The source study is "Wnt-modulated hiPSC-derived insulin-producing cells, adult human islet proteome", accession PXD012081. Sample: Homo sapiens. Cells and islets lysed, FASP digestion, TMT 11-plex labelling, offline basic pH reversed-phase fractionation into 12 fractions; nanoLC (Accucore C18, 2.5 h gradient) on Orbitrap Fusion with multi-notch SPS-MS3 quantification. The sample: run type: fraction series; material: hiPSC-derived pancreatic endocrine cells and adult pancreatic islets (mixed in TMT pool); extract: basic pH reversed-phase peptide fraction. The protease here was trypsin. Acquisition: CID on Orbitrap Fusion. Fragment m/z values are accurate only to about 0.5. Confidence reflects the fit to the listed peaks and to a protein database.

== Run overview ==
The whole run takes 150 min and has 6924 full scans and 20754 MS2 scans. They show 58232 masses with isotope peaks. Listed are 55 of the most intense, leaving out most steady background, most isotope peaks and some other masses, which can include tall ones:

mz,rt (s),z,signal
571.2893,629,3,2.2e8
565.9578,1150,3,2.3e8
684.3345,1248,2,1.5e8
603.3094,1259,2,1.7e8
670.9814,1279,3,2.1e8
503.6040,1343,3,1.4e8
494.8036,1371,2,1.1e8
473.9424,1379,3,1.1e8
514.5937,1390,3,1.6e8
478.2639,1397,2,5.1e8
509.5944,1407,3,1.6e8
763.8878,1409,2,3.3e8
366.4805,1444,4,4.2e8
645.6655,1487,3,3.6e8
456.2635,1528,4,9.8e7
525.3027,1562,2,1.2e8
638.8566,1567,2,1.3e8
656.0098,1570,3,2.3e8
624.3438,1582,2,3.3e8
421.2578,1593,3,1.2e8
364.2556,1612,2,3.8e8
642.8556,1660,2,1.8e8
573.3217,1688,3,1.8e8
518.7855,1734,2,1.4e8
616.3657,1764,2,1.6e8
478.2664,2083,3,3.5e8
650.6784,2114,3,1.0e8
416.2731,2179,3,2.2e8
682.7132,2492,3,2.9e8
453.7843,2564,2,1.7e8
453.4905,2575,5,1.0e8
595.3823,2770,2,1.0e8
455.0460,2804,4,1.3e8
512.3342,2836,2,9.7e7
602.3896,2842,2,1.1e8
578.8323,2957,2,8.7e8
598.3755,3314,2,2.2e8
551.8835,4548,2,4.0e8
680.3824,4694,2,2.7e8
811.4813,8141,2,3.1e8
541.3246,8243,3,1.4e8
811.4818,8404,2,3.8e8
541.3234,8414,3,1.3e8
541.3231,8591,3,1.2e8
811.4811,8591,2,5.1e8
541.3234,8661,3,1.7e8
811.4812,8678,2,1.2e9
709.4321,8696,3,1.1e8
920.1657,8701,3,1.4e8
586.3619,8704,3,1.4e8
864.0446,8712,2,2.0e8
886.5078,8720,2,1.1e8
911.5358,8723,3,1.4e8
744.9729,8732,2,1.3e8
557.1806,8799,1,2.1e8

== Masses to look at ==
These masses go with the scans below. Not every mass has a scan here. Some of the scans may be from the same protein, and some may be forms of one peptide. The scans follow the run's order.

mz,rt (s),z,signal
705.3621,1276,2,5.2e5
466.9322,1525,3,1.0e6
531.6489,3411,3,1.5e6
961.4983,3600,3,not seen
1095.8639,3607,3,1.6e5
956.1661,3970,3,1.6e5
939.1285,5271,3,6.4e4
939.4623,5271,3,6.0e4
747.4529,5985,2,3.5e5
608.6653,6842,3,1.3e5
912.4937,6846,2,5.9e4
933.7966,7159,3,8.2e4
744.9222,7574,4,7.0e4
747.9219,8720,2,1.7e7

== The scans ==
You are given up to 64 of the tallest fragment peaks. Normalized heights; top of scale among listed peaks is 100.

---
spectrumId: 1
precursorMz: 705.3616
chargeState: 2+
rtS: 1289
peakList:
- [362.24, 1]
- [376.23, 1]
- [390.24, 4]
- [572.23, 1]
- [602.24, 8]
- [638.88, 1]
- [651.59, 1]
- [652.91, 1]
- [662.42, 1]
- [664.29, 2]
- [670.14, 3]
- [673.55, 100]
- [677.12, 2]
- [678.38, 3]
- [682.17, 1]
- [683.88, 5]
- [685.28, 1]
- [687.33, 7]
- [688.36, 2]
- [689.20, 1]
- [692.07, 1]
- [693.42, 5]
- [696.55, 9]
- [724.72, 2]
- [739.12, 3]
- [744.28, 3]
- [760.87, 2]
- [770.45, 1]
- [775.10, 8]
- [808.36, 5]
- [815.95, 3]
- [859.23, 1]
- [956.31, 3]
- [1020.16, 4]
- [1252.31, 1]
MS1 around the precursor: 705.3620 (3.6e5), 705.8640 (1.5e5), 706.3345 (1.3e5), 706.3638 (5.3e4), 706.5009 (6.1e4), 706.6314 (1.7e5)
Candidates:
1. (+229.16)-C(+57.02)PDGEVM(+15.99)K(+229.16) (prob. 90%)
Protein: CCN family member 2 (CCN2, P29279)
Assigned peaks: 390.24 [b1] | 602.24 [b3] | 696.55 [prec-H2O++] | 808.36 [y5]

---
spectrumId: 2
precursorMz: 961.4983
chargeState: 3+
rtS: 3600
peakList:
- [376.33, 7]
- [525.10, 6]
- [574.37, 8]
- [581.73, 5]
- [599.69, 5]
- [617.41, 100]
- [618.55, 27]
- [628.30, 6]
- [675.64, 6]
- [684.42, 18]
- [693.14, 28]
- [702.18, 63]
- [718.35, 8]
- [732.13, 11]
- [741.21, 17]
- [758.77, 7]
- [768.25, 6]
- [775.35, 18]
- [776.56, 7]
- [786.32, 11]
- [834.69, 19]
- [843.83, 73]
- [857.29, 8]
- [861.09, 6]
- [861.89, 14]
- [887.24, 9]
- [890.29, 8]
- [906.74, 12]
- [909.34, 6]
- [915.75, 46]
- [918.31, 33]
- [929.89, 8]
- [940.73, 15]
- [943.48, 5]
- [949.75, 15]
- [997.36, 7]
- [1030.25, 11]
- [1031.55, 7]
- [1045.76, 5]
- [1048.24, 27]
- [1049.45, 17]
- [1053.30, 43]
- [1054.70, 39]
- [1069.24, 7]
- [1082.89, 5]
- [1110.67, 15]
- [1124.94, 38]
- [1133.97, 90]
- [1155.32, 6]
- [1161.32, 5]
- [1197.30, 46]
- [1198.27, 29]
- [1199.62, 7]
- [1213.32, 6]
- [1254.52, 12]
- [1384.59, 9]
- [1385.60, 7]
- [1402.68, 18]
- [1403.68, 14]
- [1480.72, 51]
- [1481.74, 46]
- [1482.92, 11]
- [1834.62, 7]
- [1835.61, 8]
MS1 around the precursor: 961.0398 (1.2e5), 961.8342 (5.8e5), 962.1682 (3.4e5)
Candidates:
1. (+229.16)-GETGP(+15.99)P(+15.99)GPVGSP(+15.99)GLP(+15.99)GAIGTDGTP(+15.99)GAK(+229.16) (prob. 55%)
2. (+229.16)-GETGPP(+15.99)GP(+15.99)VGSP(+15.99)GLP(+15.99)GAIGTDGTP(+15.99)GAK(+229.16) (prob. 15%)
Positional isomers that this scan does not fully resolve.
Protein: Collagen alpha-2(V) chain (COL5A2, P05997), if the peptide is right
Assigned peaks, assuming the first: 376.33 [y1] | 574.37 [b4] | 617.41 [y4] | 618.55 [y4 isotope] | 684.42 [b13++] | 693.14 [y13-H2O++ or y13-NH3++] | 702.18 [y13++] | 718.35 [y5] | 732.13 [b14-H2O++] | 741.21 [b14++] | 758.77 [y14++] | 775.35 [y6] | 834.69 [y16-H2O++ or y16-NH3++] | 843.83 [y16++] | 857.29 [b7] | 861.89 [b17++] | 887.24 [y17++] | 890.29 [y7] | 906.74 [y18-H2O++ or y18-NH3++] | 915.75 [y18++] | 918.31 [b18++] | 1031.55 [y9-NH3] | 1048.24 [y9] | 1053.30 [b9] | 1054.70 [b21++] | 1082.89 [b22++] | 1110.67 [b10] | 1133.97 [b23++] | 1155.32 [y23++] | 1197.30 [b11] | 1198.27 [b11 isotope] | 1254.52 [b26++] | 1384.59 [y13-H2O] | 1385.60 [y13-H2O isotope] | 1402.68 [y13] | 1403.68 [y13 isotope] | 1480.72 [b14] | 1481.74 [b14 isotope]

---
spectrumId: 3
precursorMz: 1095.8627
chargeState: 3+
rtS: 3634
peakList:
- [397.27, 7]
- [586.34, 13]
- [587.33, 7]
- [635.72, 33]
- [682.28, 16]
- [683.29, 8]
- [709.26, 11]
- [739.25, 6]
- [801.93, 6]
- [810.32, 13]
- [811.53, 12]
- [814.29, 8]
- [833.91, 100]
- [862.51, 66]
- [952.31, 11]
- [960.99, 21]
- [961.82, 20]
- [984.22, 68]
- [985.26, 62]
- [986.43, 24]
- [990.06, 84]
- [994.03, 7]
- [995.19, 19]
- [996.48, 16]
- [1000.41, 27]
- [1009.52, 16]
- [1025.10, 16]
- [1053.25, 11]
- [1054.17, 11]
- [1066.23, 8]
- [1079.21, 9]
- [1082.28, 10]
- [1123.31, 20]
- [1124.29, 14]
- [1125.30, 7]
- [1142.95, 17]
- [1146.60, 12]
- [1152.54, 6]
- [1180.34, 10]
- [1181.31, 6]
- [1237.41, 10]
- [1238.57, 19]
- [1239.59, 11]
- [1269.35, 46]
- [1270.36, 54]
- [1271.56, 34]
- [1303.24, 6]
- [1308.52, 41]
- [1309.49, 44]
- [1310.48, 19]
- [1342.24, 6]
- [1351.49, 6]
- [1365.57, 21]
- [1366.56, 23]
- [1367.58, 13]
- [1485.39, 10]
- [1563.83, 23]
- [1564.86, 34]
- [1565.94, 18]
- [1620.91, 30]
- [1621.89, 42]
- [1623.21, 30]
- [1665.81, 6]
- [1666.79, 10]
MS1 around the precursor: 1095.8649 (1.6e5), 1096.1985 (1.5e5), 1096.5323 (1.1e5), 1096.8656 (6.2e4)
Candidates:
1. (+229.16)-GPQGLQGQQGGAGPTGPP(+15.99)GEP(+15.99)GDP(+15.99)GPMGPIGSR (prob. 30%)
Protein: Collagen alpha-2(V) chain (COL5A2, P05997), if the peptide is right
Assigned peaks: 586.34 [y6] | 682.28 [b5] | 683.29 [b5 isotope] | 801.93 [b16-H2O++] | 810.32 [b6] | 814.29 [y8] | 960.99 [y20++] | 984.22 [y10] | 995.19 [b8] | 1025.10 [y22++] | 1053.25 [y23++] | 1082.28 [y11-NH3 or y24++] | 1123.31 [b9] | 1124.29 [b9 isotope] | 1152.54 [a10] | 1180.34 [b10] | 1181.31 [b10 isotope] | 1237.41 [b11] | 1238.57 [y27++] | 1269.35 [y13] | 1308.52 [b12] | 1365.57 [b13] | 1563.83 [b15] | 1665.81 [y17]

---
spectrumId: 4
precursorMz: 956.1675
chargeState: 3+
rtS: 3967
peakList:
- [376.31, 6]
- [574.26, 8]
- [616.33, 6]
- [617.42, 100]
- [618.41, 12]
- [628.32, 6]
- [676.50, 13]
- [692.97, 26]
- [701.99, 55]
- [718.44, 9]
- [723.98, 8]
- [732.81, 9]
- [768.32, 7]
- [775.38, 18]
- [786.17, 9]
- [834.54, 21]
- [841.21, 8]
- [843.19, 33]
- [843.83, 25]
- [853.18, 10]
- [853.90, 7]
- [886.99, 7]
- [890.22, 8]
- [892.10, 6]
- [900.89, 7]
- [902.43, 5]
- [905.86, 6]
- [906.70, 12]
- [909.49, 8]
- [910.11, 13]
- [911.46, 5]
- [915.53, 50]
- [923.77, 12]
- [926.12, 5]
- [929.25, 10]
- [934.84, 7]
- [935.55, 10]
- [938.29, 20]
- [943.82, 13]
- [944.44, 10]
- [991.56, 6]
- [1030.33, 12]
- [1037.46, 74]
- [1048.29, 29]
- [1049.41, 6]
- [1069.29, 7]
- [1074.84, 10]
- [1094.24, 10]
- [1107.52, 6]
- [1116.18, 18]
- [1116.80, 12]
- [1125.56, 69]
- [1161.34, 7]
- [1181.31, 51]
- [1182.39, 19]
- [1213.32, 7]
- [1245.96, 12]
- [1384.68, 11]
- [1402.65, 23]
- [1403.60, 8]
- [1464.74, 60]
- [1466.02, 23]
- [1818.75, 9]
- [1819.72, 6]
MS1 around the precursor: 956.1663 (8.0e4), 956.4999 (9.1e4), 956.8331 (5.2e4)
Candidates:
1. (+229.16)-GETGPP(+15.99)GPVGSP(+15.99)GLP(+15.99)GAIGTDGTP(+15.99)GAK(+229.16) (prob. 60%)
Protein: Collagen alpha-2(V) chain (COL5A2, P05997), if the peptide is right
Assigned peaks: 376.31 [y1] | 574.26 [b4] | 617.42 [y4] | 618.41 [y4 isotope] | 676.50 [b13++] | 692.97 [y13-H2O++] | 701.99 [y13++] | 718.44 [y5] | 723.98 [b14-H2O++] | 732.81 [b14++] | 775.38 [y6] | 834.54 [y16-H2O++] | 841.21 [b7] | 843.19 [y16++] | 853.18 [b17++] | 886.99 [y17++] | 890.22 [y7] | 900.89 [b18-H2O++] | 910.11 [b18++] | 915.53 [y18++] | 938.29 [b8 or b19++] | 991.56 [y8] | 1030.33 [y9-H2O] | 1037.46 [b9] | 1048.29 [y9] | 1049.41 [y9 isotope] | 1074.84 [b22++] | 1116.80 [b23-H2O++] | 1125.56 [b23++] | 1161.34 [y10] | 1245.96 [b26++] | 1384.68 [y13-H2O] | 1402.65 [y13] | 1403.60 [y13 isotope] | 1464.74 [b14] | 1818.75 [b18] | 1819.72 [b18 isotope]

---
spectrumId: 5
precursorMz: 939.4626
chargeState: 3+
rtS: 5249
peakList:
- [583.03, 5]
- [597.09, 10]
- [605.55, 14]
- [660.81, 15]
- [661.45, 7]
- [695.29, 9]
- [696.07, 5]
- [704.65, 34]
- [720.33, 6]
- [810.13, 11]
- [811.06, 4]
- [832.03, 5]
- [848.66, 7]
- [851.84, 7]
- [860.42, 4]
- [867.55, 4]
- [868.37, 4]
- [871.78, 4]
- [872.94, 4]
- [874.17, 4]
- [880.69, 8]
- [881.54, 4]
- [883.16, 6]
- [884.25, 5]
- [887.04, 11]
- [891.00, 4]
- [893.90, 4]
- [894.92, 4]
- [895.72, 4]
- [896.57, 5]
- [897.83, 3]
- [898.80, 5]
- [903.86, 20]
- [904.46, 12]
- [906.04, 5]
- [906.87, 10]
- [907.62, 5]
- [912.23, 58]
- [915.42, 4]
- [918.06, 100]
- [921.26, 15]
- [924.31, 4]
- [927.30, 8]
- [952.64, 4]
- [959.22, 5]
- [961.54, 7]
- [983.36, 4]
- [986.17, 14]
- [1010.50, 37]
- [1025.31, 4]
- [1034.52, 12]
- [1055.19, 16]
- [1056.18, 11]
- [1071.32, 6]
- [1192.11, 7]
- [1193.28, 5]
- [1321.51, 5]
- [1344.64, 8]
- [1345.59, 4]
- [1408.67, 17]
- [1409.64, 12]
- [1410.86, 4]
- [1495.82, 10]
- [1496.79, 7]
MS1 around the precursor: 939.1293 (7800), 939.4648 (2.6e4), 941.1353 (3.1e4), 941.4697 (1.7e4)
Candidates:
1. (+229.16)-GSQFAYGDHQSPNTAITQM(+15.99)TFLR picked at isotope +1 (prob. 98%)
Protein: Collagen alpha-2(V) chain (COL5A2, P05997)
Assigned peaks: 597.09 [b9++] | 660.81 [b10++] | 695.29 [b11-H2O++] | 704.65 [y12++ or b11++] | 720.33 [b5] | 810.13 [b13++] | 860.42 [b14++] | 887.04 [b15-H2O++] | 912.23 [y7] | 1025.31 [y8] | 1055.19 [b8] | 1056.18 [b8 isotope] | 1408.67 [y12] | 1409.64 [y12 isotope] | 1495.82 [y13] | 1496.79 [y13 isotope]

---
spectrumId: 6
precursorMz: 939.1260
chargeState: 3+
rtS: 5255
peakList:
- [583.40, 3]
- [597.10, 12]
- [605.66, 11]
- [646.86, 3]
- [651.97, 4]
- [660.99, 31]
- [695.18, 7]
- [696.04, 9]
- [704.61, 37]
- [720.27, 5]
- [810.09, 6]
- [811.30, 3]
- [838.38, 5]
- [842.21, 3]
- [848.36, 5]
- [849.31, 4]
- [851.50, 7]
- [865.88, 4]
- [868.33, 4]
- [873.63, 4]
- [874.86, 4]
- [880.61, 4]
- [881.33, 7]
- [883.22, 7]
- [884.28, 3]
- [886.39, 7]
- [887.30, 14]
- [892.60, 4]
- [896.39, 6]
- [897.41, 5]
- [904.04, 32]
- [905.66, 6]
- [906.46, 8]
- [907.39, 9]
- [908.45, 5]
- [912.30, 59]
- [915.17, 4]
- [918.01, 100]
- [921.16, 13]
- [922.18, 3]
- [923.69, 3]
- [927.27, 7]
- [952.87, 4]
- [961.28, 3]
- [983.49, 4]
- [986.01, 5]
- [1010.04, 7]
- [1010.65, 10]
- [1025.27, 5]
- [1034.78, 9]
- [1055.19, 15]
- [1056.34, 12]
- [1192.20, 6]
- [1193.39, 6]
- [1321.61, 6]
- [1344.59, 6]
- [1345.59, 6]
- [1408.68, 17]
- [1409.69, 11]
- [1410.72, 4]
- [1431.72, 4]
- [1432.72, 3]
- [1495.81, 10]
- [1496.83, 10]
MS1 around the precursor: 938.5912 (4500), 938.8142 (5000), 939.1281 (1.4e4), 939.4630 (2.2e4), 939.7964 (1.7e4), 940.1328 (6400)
Candidates:
1. (+229.16)-GSQFAYGDHQSPNTAITQM(+15.99)TFLR (prob. 99%)
Protein: Collagen alpha-2(V) chain (COL5A2, P05997)
Assigned peaks: 597.10 [b9++] | 660.99 [b10++] | 704.61 [y12++ or b11++] | 720.27 [b5] | 883.22 [b6] | 884.28 [b6 isotope] | 887.30 [b15-NH3++ or b15-H2O++] | 912.30 [y7] | 1025.27 [y8] | 1055.19 [b8] | 1056.34 [b8 isotope] | 1408.68 [y12] | 1409.69 [y12 isotope] | 1495.81 [y13] | 1496.83 [y13 isotope]

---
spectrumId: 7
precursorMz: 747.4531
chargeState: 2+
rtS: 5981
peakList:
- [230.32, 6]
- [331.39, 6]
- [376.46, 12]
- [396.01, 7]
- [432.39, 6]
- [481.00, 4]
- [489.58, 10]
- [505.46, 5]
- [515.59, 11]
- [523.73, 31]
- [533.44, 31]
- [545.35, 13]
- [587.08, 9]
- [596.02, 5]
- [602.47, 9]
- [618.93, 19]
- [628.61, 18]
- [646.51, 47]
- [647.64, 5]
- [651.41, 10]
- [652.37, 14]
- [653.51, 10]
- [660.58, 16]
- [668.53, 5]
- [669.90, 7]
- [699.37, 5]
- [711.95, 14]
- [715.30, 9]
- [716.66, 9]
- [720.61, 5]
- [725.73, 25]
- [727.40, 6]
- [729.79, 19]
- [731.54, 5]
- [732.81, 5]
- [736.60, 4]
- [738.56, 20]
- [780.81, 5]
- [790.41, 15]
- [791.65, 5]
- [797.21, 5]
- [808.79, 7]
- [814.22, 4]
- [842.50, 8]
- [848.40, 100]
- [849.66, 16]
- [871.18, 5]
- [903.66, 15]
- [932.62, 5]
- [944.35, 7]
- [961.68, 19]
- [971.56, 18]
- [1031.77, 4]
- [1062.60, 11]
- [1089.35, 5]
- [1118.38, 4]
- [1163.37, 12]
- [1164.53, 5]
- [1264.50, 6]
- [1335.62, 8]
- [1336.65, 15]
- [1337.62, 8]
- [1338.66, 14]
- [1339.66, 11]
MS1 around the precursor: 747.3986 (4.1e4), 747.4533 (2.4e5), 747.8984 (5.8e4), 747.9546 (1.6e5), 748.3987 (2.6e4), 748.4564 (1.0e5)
Candidates:
1. (+229.16)-TTTLPVEFK(+229.16) (prob. 99%)
Protein: CCN family member 2 (CCN2, P29279)
Assigned peaks: 331.39 [b1] | 376.46 [y1 or y4++] | 432.39 [b2] | 523.73 [y2] | 533.44 [b3] | 646.51 [b4] | 647.64 [b4 isotope] | 652.37 [y3] | 738.56 [prec-H2O++] | 842.50 [b6] | 848.40 [y5] | 961.68 [y6] | 971.56 [b7] | 1062.60 [y7]

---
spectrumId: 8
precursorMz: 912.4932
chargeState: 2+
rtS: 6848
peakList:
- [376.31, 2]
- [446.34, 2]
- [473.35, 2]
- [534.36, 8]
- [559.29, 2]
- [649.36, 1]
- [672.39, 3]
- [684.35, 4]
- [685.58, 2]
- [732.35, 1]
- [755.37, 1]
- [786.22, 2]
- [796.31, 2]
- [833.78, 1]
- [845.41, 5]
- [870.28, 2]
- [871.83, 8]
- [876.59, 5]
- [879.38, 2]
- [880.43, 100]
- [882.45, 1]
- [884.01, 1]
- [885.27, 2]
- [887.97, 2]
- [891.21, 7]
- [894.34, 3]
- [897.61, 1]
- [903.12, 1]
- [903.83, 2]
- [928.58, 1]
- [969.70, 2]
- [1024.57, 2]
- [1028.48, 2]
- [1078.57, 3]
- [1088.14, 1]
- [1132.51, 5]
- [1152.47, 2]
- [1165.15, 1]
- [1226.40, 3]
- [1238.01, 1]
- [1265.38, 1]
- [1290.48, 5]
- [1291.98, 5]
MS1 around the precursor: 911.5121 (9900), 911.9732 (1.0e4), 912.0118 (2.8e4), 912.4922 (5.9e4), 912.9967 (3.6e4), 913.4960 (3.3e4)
Candidates:
1. (+229.16)-SELLNELM(+15.99)DSAK(+229.16) (prob. 99%)
Protein: Small ribosomal subunit protein mS39 (PTCD3, Q96EY7)
Assigned peaks: 376.31 [y1] | 534.36 [y3] | 559.29 [b3] | 672.39 [b4] | 1028.48 [b7] | 1152.47 [y8] | 1290.48 [b9]

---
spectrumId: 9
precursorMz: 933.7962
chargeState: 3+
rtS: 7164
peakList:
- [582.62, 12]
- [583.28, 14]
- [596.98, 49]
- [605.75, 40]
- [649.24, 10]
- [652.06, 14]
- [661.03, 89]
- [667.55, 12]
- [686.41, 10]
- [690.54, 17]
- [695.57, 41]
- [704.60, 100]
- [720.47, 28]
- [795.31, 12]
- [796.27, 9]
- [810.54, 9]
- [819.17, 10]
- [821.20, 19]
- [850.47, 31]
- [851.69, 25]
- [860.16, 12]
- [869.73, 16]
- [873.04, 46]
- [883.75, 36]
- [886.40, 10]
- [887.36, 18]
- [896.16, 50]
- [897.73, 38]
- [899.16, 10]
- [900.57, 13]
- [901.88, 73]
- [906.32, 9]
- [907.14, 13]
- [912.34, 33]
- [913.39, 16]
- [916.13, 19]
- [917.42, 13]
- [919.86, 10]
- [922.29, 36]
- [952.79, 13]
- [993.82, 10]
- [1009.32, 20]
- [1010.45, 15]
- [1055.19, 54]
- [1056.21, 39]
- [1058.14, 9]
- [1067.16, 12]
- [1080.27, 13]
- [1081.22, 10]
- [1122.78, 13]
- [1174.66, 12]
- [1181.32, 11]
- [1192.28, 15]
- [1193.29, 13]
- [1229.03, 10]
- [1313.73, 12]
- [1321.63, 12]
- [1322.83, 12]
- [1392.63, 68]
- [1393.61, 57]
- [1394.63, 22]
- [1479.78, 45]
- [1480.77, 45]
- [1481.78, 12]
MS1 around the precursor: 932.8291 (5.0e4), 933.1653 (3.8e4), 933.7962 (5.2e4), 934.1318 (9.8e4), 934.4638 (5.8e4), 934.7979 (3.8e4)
Against scan 6, this peptide measures about 15.99 Da lighter. The peaks in common include that scan's b5, b8, b9++ and b10++. Moved by the same mass: scan 6's y8 to 1009.32, y12 to 1392.63, y13 to 1479.78.
Candidates:
1. (+229.16)-GSQFAYGDHQSPNTAITQMTFLR (prob. 99%)
Protein: Collagen alpha-2(V) chain (COL5A2, P05997)
Assigned peaks: 596.98 [b9++] | 649.24 [b4] | 661.03 [b10++] | 704.60 [b11++] | 720.47 [b5] | 795.31 [y6] | 873.04 [y15++] | 896.16 [b15++ or y7] | 952.79 [b16++] | 1009.32 [y8] | 1010.45 [y8 isotope] | 1055.19 [b8] | 1056.21 [b8 isotope] | 1058.14 [b18-H2O++] | 1067.16 [b18++ or y19-H2O++] | 1192.28 [b9] | 1193.29 [b9 isotope] | 1392.63 [y12] | 1393.61 [y12 isotope] | 1479.78 [y13] | 1480.77 [y13 isotope]

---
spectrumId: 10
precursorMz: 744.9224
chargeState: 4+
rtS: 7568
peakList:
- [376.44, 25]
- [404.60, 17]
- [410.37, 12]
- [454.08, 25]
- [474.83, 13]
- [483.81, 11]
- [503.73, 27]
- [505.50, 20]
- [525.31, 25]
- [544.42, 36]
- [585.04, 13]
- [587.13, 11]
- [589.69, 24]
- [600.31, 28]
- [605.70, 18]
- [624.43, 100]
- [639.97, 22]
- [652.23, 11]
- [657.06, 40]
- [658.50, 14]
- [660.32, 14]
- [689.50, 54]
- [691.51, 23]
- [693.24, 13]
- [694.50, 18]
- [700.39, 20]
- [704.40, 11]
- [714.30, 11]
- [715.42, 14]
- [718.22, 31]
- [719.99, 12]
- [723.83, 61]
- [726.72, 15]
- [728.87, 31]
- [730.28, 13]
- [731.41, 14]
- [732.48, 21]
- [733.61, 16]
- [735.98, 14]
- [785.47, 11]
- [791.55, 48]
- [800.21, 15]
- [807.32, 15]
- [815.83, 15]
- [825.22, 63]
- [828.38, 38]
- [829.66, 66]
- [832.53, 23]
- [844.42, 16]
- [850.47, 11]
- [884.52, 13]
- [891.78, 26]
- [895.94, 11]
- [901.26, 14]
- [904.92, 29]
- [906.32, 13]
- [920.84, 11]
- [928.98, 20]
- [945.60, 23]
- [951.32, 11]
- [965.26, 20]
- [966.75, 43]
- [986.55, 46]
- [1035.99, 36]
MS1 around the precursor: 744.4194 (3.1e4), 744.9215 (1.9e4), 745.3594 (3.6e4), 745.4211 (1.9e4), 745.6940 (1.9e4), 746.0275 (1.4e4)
Candidates:
1. (+229.16)-VPPNGLVVYC(+57.02)GTIVTEEGK(+229.16)EK(+229.16) (prob. 99%)
Protein: Eukaryotic peptide chain release factor subunit 1 (ETF1, P62495)
Assigned peaks: 376.44 [y1] | 689.50 [y8++] | 694.50 [b5] | 791.55 [b13-H2O++] | 825.22 [y11++] | 904.92 [y12++] | 965.26 [b16++] | 986.55 [y13++] | 1035.99 [y14++]

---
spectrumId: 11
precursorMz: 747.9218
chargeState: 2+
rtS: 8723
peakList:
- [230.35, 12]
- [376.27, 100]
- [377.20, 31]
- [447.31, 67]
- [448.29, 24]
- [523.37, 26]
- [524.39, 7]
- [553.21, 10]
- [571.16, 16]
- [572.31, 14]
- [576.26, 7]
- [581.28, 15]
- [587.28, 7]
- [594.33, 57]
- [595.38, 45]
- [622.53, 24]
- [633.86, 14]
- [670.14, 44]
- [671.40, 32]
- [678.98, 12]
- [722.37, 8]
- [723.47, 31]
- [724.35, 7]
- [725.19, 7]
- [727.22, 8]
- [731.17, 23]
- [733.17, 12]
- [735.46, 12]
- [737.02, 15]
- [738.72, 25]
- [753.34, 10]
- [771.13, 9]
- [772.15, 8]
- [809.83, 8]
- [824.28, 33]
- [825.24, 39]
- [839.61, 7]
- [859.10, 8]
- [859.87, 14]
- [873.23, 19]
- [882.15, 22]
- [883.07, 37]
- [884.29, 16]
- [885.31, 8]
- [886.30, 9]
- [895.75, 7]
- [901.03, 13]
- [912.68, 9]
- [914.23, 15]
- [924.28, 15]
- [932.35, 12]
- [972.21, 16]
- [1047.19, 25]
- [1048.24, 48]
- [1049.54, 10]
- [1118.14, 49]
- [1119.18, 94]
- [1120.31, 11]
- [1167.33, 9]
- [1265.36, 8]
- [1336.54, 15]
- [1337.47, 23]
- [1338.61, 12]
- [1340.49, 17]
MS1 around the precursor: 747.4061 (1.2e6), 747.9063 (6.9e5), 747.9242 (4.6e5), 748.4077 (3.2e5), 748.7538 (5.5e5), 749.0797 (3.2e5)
Candidates:
1. (+229.16)-FGFYEVFK(+229.16) (prob. 50%)
Protein: Solute carrier family 25 member 3 (SLC25A3, Q00325), if the peptide is right
Assigned peaks: 376.27 [y1] | 523.37 [y2] | 524.39 [y2 isotope] | 553.21 [a3] | 581.28 [b3] | 622.53 [y3] | 738.72 [prec-H2O++] | 873.23 [b5]

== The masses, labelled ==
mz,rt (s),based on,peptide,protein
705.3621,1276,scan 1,(+229.16)-C(+57.02)PDGEVM(+15.99)K(+229.16),CCN2
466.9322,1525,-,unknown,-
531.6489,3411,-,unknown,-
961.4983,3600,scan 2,(+229.16)-GETGP(+15.99)P(+15.99)GPVGSP(+15.99)GLP(+15.99)GAIGTDGTP(+15.99)GAK(+229.16) (uncertain),"COL5A2, if the peptide is right"
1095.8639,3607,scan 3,(+229.16)-GPQGLQGQQGGAGPTGPP(+15.99)GEP(+15.99)GDP(+15.99)GPMGPIGSR (only a guess),"COL5A2, if the peptide is right"
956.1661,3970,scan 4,(+229.16)-GETGPP(+15.99)GPVGSP(+15.99)GLP(+15.99)GAIGTDGTP(+15.99)GAK(+229.16) (uncertain),"COL5A2, if the peptide is right"
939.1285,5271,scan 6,(+229.16)-GSQFAYGDHQSPNTAITQM(+15.99)TFLR,COL5A2
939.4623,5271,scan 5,(+229.16)-GSQFAYGDHQSPNTAITQM(+15.99)TFLR picked at isotope +1,COL5A2
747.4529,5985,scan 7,(+229.16)-TTTLPVEFK(+229.16),CCN2
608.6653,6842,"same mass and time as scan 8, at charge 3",(+229.16)-SELLNELM(+15.99)DSAK(+229.16),PTCD3
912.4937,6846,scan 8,(+229.16)-SELLNELM(+15.99)DSAK(+229.16),PTCD3
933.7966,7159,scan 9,(+229.16)-GSQFAYGDHQSPNTAITQMTFLR,COL5A2
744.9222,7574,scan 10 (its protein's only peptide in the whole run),(+229.16)-VPPNGLVVYC(+57.02)GTIVTEEGK(+229.16)EK(+229.16),ETF1 (rests on one peptide)
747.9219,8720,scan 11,(+229.16)-FGFYEVFK(+229.16) (only a guess),"SLC25A3, if the peptide is right"

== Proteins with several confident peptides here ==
- Scans 1 and 7: 2 peptides of CCN family member 2 (CCN2, P29279). These scans cover residues 298-314 of its 349 residues.